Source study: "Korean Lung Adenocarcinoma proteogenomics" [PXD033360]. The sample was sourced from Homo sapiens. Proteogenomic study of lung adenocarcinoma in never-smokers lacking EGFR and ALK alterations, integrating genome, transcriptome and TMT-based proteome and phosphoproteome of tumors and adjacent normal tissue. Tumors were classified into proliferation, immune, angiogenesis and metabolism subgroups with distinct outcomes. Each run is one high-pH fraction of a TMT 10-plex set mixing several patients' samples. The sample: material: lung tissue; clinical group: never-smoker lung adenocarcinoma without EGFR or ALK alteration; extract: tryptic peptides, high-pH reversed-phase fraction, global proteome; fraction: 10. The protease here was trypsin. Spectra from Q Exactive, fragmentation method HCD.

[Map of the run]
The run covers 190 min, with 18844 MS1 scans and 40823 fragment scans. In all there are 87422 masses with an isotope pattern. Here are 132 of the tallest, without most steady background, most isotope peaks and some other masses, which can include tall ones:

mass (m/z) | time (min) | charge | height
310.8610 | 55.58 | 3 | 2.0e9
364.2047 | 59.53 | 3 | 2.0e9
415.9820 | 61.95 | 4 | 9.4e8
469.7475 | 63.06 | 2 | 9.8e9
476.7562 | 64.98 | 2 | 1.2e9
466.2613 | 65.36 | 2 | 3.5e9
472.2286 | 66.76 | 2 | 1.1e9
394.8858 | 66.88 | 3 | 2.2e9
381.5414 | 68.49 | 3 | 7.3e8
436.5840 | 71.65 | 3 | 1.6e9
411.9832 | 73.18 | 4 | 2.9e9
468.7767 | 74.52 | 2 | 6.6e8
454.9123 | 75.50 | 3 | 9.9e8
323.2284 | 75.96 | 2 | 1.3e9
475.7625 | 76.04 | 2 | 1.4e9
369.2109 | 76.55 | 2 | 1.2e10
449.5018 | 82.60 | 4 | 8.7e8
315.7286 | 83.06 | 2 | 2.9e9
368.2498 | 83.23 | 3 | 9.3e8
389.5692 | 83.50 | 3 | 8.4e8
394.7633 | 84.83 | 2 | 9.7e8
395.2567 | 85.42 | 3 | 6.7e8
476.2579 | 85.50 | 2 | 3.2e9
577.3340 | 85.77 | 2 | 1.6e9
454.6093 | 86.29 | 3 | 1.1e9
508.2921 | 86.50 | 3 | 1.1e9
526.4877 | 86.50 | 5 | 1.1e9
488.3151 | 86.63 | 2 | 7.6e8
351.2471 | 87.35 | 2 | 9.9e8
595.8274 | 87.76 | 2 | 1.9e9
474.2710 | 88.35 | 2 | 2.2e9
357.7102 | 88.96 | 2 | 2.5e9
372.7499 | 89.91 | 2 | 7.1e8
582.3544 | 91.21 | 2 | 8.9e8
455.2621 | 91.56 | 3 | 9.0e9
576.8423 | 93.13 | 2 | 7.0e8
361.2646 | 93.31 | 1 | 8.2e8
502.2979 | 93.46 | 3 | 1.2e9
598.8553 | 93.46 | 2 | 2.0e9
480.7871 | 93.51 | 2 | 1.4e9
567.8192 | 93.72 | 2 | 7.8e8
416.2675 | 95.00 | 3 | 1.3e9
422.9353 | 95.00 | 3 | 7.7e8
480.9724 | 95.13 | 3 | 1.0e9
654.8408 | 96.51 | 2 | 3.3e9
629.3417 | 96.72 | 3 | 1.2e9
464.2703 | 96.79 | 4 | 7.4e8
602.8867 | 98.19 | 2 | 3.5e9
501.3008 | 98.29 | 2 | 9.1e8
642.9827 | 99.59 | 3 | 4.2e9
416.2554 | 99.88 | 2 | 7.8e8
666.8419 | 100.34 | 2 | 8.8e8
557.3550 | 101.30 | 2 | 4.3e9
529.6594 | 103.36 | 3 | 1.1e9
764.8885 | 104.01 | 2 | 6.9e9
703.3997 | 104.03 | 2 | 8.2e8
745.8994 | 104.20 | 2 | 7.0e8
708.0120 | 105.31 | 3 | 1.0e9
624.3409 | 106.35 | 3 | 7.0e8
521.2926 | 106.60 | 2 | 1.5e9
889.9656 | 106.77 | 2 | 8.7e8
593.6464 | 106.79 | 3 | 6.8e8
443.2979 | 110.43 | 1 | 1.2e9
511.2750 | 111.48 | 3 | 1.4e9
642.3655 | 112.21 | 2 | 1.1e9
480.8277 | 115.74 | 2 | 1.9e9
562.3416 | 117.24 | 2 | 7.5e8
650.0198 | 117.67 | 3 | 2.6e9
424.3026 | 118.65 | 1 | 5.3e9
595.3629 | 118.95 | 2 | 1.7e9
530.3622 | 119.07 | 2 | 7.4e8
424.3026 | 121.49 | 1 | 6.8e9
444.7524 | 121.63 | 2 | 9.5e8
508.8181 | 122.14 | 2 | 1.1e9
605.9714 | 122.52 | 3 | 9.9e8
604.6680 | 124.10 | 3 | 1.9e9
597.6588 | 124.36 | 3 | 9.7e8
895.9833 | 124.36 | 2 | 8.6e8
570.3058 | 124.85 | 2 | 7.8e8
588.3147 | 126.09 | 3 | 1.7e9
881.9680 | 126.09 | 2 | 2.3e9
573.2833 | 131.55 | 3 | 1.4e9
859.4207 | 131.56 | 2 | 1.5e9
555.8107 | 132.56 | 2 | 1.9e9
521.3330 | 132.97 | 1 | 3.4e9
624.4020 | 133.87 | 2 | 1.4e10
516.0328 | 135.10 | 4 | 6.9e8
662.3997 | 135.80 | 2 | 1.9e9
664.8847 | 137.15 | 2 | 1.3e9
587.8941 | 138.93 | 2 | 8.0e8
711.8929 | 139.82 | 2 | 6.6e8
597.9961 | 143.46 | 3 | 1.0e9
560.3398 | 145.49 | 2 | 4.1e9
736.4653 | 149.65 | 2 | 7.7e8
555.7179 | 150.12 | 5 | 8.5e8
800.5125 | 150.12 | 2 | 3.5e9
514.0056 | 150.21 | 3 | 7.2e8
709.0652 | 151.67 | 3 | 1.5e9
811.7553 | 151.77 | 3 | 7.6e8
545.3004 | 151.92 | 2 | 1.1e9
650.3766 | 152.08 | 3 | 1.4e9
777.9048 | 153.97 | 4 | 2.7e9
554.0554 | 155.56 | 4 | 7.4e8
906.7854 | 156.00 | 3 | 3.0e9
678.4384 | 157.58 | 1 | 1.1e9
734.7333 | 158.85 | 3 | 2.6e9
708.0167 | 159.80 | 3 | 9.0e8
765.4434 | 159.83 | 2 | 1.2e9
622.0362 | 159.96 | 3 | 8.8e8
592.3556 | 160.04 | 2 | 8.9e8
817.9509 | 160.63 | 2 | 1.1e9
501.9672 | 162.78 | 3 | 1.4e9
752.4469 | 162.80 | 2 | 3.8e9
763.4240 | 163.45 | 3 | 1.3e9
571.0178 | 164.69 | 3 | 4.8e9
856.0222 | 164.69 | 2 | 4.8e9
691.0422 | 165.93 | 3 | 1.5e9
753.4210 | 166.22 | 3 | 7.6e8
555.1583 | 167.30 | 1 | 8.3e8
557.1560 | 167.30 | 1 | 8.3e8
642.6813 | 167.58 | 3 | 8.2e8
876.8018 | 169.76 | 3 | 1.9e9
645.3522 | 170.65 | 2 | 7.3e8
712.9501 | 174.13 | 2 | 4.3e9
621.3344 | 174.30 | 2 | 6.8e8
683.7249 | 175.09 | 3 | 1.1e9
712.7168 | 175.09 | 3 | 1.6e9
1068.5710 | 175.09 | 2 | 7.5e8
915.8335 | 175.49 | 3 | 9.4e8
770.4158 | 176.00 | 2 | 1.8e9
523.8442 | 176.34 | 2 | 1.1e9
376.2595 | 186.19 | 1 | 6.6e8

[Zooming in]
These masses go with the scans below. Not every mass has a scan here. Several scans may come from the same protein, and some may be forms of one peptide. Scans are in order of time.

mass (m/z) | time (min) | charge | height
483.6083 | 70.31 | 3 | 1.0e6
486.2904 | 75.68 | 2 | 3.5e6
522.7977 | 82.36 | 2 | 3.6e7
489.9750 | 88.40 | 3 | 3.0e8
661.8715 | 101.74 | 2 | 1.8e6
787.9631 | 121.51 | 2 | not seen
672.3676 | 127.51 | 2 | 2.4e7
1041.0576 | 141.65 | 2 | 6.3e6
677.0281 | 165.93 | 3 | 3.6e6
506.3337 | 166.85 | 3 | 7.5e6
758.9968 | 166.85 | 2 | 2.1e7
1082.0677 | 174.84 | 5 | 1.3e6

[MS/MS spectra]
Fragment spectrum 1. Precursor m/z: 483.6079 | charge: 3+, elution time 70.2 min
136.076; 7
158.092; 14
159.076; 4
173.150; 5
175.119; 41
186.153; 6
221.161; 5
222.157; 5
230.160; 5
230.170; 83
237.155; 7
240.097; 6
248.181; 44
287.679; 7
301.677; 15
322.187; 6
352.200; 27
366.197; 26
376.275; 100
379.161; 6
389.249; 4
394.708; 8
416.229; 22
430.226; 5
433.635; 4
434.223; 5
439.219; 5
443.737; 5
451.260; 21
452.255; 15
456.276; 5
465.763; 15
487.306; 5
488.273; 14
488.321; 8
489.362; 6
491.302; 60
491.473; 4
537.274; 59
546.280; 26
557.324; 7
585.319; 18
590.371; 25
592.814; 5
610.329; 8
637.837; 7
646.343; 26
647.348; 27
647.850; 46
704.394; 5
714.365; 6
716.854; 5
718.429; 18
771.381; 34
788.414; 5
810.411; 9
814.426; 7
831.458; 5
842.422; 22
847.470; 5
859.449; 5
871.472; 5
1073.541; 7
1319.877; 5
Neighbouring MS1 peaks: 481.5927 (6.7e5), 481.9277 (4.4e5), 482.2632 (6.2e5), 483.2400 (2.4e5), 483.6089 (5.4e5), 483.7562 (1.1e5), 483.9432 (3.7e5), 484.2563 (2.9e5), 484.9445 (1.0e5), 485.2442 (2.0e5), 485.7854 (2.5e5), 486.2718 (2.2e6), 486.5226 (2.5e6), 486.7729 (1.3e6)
Best candidate: [TMT6plex]-SREEGAVDK[TMT6plex]
P(correct): 0.99
Runners-up: none in contention
Fragment matches:
376.275 → y1
230.170 → tag ion
491.302 → y2
537.274 → b8 2+
771.381 → b5-NH3
366.197 → b4 2+
590.371 → y3
842.422 → b6-NH3
718.429 → y5
585.319 → b3-NH3
301.677 → b3 2+
394.708 → b5 2+
1073.541 → b8
237.155 → b2 2+
714.365 → b4-NH3
847.470 → y6
859.449 → b6
430.226 → b6 2+
788.414 → b5
456.276 → b2-NH3

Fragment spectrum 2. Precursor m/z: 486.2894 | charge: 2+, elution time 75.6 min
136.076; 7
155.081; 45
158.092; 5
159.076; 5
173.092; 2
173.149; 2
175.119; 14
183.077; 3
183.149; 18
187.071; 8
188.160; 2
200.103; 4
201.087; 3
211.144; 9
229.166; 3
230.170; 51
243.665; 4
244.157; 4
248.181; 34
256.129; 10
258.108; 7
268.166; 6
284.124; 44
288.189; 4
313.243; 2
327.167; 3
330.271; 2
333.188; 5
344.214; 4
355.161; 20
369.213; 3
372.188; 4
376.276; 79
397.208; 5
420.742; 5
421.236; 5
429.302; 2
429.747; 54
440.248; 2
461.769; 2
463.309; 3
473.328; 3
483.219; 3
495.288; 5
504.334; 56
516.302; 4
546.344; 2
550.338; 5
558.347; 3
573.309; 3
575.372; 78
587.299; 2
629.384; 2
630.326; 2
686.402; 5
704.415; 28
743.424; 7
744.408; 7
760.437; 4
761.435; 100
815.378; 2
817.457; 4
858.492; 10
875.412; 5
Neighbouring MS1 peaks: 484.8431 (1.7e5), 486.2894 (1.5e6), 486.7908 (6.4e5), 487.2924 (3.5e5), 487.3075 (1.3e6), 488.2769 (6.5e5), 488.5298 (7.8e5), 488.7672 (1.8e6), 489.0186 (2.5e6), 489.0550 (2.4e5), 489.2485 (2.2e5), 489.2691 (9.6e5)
Best candidate: LPGEAQK[TMT6plex]
P(correct): 0.99
Runners-up: none in contention
Fragment matches:
761.435 → y5
376.276 → y1
575.372 → y3
504.334 → y2
429.747 → y6 2+
230.170 → tag ion
155.081 → PG internal
284.124 → PGE internal
704.415 → y4
355.161 → PGEA internal
183.149 → a2
858.492 → y6
211.144 → b2
187.071 → GE internal
258.108 → GEA internal
744.408 → y5-NH3
743.424 → y5-H2O
268.166 → b3
421.236 → y6-NH3 2+
159.076 → GE-CO internal
420.742 → y6-H2O 2+
686.402 → y4-H2O
397.208 → b4
200.103 → AQ internal
183.077 → EA-H2O internal
201.087 → EA internal
369.213 → a4
558.347 → y3-NH3
483.219 → PGEAQ internal
173.092 → EA-CO internal

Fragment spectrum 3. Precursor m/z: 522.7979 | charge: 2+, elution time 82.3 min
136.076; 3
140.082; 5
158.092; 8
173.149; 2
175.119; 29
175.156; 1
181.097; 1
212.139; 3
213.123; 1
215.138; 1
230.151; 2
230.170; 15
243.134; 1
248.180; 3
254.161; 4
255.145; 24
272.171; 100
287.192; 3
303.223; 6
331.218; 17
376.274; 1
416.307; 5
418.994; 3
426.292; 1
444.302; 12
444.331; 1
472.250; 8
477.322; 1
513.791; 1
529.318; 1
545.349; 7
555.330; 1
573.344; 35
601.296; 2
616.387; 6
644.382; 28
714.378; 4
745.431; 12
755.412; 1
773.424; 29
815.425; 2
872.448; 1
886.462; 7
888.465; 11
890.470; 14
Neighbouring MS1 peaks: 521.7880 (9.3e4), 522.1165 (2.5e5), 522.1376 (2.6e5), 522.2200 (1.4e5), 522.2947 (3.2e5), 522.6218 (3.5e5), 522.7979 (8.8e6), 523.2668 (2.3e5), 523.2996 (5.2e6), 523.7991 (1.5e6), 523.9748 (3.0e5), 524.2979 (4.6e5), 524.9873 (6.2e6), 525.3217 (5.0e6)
Best candidate: [TMT6plex]-TIEAEPR
P(correct): 0.99
Runners-up: none in contention
Fragment matches:
272.171 → y2
573.344 → b3
175.119 → y1
773.424 → b5
644.382 → b4
255.145 → y2-NH3
331.218 → b1
230.170 → tag ion
745.431 → a5
444.302 → b2
472.250 → y4
158.092 → y1-NH3
545.349 → a3
616.387 → a4
303.223 → a1
416.307 → a2
714.378 → y6
254.161 → y2-H2O
601.296 → y5
426.292 → b2-H2O
243.134 → IE internal
513.791 → precursor-H2O 2+
215.138 → IE-CO internal
555.330 → b3-H2O
755.412 → b5-H2O

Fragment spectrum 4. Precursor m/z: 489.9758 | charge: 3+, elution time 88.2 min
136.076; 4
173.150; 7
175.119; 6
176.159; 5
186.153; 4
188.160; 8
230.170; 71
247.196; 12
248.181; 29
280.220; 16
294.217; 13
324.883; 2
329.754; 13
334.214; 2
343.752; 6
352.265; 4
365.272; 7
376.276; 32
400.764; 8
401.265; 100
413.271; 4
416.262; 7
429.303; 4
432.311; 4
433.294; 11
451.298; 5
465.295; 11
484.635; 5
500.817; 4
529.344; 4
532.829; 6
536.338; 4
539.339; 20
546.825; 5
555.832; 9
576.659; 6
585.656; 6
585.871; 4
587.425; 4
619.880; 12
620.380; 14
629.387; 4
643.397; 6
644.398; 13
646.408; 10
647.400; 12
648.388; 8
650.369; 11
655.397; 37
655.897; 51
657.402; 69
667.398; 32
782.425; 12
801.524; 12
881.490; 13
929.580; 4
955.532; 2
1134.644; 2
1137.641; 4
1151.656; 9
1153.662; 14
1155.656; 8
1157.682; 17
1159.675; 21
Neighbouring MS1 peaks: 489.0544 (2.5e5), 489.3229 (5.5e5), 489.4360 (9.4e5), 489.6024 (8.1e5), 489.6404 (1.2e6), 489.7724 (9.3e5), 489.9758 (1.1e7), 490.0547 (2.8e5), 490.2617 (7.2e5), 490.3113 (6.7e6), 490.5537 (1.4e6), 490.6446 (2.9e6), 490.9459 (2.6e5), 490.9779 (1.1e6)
Best candidate: none found

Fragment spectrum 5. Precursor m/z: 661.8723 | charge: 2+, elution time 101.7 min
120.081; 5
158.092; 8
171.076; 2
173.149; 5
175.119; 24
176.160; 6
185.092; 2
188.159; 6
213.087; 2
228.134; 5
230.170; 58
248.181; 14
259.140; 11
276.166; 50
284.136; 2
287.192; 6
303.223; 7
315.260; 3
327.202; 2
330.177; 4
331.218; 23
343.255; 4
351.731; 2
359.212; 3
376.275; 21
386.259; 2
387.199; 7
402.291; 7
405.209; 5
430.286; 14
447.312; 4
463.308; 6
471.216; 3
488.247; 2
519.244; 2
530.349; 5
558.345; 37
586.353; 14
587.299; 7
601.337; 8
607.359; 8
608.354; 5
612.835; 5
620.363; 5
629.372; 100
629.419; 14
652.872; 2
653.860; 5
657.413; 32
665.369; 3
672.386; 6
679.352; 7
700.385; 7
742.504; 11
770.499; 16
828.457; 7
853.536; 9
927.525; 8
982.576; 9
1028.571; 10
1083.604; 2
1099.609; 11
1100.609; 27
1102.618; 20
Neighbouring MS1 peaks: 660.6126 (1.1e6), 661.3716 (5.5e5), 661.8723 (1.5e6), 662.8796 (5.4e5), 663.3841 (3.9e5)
Best candidate: [TMT6plex]-TVQVIM[Oxidation]ETR at M+1
P(correct): 0.99
Runners-up: none in contention
Fragment matches:
629.372 → precursor-CH4SO 2+
230.170 → tag ion
276.166 → y2
558.345 → b3
657.413 → b4
175.119 → y1
331.218 → b1
770.499 → b5
629.419 → a4
430.286 → b2
259.140 → y2-NH3
742.504 → a5
1028.571 → b7-H2O
853.536 → b6-CH4SO
982.576 → b7-CH4SO
927.525 → y8-CH4SO
158.092 → y1-NH3
303.223 → a1
387.199 → y3-H2O
402.291 → a2
828.457 → y7-CH4SO
530.349 → a3
405.209 → y3
327.202 → VQV internal
488.247 → y4-CH4SO

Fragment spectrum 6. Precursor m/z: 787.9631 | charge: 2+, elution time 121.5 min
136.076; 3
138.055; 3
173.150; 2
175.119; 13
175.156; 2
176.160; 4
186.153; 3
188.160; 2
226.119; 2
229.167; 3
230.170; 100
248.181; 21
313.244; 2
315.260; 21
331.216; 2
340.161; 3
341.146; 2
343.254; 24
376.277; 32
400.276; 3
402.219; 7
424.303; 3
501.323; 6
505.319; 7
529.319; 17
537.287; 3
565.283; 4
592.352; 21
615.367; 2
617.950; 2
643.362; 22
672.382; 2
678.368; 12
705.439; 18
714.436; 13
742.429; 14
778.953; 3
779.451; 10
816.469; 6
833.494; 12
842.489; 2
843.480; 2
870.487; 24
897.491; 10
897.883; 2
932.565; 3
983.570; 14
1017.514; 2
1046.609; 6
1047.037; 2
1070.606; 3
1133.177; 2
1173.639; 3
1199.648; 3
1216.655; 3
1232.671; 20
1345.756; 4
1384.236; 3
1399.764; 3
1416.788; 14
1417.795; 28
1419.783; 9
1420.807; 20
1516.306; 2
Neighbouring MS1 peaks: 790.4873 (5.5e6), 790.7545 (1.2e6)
Best candidate: [TMT6plex]-IGENVQLSEK[TMT6plex]
P(correct): 0.99
Runners-up: none in contention
Fragment matches:
230.170 → tag ion
376.277 → y1
343.254 → b1
870.487 → b6
643.362 → b4
592.352 → y3
315.260 → a1
1232.671 → y9
705.439 → y4
529.319 → b3
742.429 → b5
983.570 → b7
714.436 → a5
833.494 → y5
779.451 → precursor-NH3 2+
505.319 → y2
501.323 → a3
816.469 → y5-NH3
1046.609 → y7
778.953 → precursor-H2O 2+
400.276 → b2
1199.648 → b9
1070.606 → b8
932.565 → y6
615.367 → a4

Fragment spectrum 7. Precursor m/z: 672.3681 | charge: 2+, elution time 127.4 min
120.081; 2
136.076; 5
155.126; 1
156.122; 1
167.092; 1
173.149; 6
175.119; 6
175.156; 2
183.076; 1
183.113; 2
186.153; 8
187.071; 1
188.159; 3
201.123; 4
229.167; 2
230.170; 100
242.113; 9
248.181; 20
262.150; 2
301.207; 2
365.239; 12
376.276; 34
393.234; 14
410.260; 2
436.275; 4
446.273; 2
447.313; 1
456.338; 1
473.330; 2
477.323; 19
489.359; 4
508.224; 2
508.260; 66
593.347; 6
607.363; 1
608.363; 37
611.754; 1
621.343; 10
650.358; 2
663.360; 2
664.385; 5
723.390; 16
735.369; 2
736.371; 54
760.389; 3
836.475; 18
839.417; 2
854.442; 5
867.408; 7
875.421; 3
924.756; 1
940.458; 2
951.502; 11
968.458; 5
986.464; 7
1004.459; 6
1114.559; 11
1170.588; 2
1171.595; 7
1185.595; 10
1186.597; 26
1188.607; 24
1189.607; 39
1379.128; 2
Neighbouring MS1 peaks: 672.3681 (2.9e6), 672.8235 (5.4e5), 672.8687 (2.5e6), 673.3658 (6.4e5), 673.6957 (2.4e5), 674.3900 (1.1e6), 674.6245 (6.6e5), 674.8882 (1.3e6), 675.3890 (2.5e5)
Best candidate: [TMT6plex]-YDIDMTK[TMT6plex]
P(correct): 0.99
Runners-up: none in contention
Fragment matches:
230.170 → tag ion
508.260 → b2
736.371 → b4
608.363 → y3
376.276 → y1
477.323 → y2
836.475 → y5
723.390 → y4
393.234 → b1
365.239 → a1
951.502 → y6
621.343 → b3
867.408 → b5
593.347 → a3
968.458 → b6
136.076 → immonium Y
663.360 → precursor-H2O 2+
839.417 → a5

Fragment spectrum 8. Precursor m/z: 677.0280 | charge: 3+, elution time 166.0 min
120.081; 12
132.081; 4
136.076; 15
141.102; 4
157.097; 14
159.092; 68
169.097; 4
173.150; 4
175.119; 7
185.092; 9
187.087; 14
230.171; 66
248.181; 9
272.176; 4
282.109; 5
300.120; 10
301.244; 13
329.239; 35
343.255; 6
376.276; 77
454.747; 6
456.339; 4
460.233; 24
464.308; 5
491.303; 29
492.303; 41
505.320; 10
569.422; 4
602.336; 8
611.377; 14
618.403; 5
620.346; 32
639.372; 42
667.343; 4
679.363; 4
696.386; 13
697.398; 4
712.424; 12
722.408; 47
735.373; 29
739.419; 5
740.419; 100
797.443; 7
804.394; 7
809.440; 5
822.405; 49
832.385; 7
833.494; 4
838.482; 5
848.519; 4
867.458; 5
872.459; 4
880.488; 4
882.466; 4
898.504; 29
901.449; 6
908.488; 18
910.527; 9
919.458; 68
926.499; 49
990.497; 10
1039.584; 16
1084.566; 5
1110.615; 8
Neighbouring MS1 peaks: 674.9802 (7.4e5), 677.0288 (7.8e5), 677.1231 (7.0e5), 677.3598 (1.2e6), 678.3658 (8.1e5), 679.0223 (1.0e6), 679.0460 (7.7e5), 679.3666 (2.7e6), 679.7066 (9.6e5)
Best candidate: [TMT6plex]-VYFTWLAPSDEDK[TMT6plex]
P(correct): 0.99
Runners-up: none in contention
Fragment matches:
740.419 → b4
376.276 → y1
919.458 → y6
159.092 → immonium W
230.171 → tag ion
926.499 → b5
822.405 → y5
722.408 → b4-H2O
639.372 → b3
492.303 → b2
329.239 → b1
620.346 → y3
898.504 → a5
735.373 → y4
491.303 → y2
460.233 → y6 2+
908.488 → b5-H2O
1039.584 → b6
136.076 → immonium Y
611.377 → a3
157.097 → PS-CO internal
301.244 → a1
120.081 → immonium F
712.424 → a4
990.497 → y7
300.120 → PSD internal
185.092 → PS internal
602.336 → y3-H2O
1110.615 → b7
804.394 → y5-H2O
901.449 → y6-H2O
282.109 → PSD-H2O internal
464.308 → a2
141.102 → AP-CO internal
169.097 → AP internal

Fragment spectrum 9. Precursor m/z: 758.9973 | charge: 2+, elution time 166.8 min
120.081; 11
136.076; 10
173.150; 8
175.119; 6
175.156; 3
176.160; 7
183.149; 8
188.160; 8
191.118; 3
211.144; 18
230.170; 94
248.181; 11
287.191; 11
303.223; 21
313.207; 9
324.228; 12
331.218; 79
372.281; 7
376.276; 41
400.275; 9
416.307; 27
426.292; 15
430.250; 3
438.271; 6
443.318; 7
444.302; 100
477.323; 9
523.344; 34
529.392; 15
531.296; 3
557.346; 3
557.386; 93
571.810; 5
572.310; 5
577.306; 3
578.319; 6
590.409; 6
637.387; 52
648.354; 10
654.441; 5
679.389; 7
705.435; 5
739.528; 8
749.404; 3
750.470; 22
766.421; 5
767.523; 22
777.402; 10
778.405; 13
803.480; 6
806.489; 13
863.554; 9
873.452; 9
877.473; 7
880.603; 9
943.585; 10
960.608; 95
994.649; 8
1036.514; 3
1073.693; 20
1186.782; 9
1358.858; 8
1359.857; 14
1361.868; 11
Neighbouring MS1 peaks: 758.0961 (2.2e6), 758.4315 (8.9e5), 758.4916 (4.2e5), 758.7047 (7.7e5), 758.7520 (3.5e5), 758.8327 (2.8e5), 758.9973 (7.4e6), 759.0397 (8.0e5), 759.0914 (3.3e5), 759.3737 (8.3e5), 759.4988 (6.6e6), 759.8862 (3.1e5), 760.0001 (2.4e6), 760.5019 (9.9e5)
Best candidate: [TMT6plex]-TILPLINFK[TMT6plex]
P(correct): 0.99
Runners-up: none in contention
Fragment matches:
444.302 → b2
960.608 → y6
230.170 → tag ion
557.386 → b3
331.218 → b1
637.387 → y3
376.276 → y1
523.344 → y2
416.307 → a2
767.523 → b5
750.470 → y4
303.223 → a1
1073.693 → y7
211.144 → LP internal
426.292 → b2-H2O
529.392 → a3
324.228 → ILP internal
120.081 → immonium F
943.585 → y6-NH3
1186.782 → y8
880.603 → b6
863.554 → y5
183.149 → LP-CO internal
994.649 → b7
739.528 → a5
438.271 → PLIN internal
654.441 → b4

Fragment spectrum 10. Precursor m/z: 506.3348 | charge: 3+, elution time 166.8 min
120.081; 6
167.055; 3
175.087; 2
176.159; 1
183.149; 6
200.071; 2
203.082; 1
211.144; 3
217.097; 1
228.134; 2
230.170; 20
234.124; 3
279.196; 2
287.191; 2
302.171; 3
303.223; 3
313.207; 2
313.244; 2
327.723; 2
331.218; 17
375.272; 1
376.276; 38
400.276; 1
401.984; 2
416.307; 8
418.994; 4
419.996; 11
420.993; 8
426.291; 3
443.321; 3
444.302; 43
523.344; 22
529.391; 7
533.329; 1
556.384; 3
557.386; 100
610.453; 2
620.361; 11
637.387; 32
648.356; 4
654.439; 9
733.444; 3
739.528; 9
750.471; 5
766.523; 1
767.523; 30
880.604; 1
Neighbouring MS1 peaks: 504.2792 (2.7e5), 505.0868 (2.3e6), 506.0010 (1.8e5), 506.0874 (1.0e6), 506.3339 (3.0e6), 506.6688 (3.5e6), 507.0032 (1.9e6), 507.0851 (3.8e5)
The same neutral mass as scan 9, at another charge and at about the same time. Shared peaks include scan 9's b3, b4, b5, b6, y1, y2, y3 and y4.
Best candidate: [TMT6plex]-TILPLINFK[TMT6plex]
P(correct): 0.99
Runners-up: none in contention
Fragment matches:
557.386 → b3
444.302 → b2
376.276 → y1
637.387 → y3
767.523 → b5
523.344 → y2
230.170 → tag ion
331.218 → b1
620.361 → y3-NH3
739.528 → a5
654.439 → b4
416.307 → a2
529.391 → a3
120.081 → immonium F
183.149 → LP-CO internal
750.471 → y4
303.223 → a1
733.444 → y4-NH3
211.144 → LP internal
426.291 → b2-H2O
228.134 → IN internal
880.604 → b6

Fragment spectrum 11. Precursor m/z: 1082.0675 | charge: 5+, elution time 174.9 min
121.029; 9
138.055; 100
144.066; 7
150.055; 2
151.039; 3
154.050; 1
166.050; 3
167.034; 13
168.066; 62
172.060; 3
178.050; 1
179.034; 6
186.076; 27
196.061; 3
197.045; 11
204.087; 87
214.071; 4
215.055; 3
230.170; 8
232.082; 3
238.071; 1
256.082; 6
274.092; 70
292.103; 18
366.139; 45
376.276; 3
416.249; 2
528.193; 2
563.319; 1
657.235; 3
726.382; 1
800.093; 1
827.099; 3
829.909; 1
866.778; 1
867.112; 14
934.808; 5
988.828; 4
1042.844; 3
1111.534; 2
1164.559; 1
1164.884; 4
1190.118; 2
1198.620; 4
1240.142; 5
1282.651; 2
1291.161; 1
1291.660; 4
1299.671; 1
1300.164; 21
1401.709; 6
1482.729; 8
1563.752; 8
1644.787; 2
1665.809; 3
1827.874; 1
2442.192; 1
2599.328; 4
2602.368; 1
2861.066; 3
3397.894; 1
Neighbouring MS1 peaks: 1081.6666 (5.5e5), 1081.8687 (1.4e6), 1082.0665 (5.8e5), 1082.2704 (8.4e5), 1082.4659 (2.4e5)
Best candidate: no confident match

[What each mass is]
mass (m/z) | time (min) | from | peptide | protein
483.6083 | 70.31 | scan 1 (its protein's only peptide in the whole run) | [TMT6plex]-SREEGAVDK[TMT6plex] | NCAPG2 (rests on one peptide)
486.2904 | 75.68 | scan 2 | LPGEAQK[TMT6plex] | ARFGEF2 (or a close relative)
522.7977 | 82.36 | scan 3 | [TMT6plex]-TIEAEPR | NDUFS8
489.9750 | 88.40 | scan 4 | unassigned | -
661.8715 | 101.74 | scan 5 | [TMT6plex]-TVQVIM[Oxidation]ETR at M+1 | PLCG2
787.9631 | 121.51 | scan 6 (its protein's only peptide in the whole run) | [TMT6plex]-IGENVQLSEK[TMT6plex] | MAGI3 (rests on one peptide)
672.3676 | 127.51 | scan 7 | [TMT6plex]-YDIDMTK[TMT6plex] | NDUFS8
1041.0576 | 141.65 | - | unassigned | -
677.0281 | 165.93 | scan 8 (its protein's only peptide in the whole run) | [TMT6plex]-VYFTWLAPSDEDK[TMT6plex] | B3GLCT (rests on one peptide)
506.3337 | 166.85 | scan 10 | [TMT6plex]-TILPLINFK[TMT6plex] | PLCG2
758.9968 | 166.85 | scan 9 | [TMT6plex]-TILPLINFK[TMT6plex] | PLCG2
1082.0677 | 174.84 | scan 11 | unassigned | -

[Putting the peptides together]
- Scans 3 and 7: 2 peptides of NADH dehydrogenase [ubiquinone] iron-sulfur protein 8, mitochondrial (NDUFS8, O00217). These scans cover residues 127-133 and 143-149 of its 210 residues.
- Scans 5, 9 and 10: 2 peptides of 1-phosphatidylinositol 4,5-bisphosphate phosphodiesterase gamma-2 (PLCG2, P16885). These scans cover residues 42-50 and 168-176 of its 1265 residues.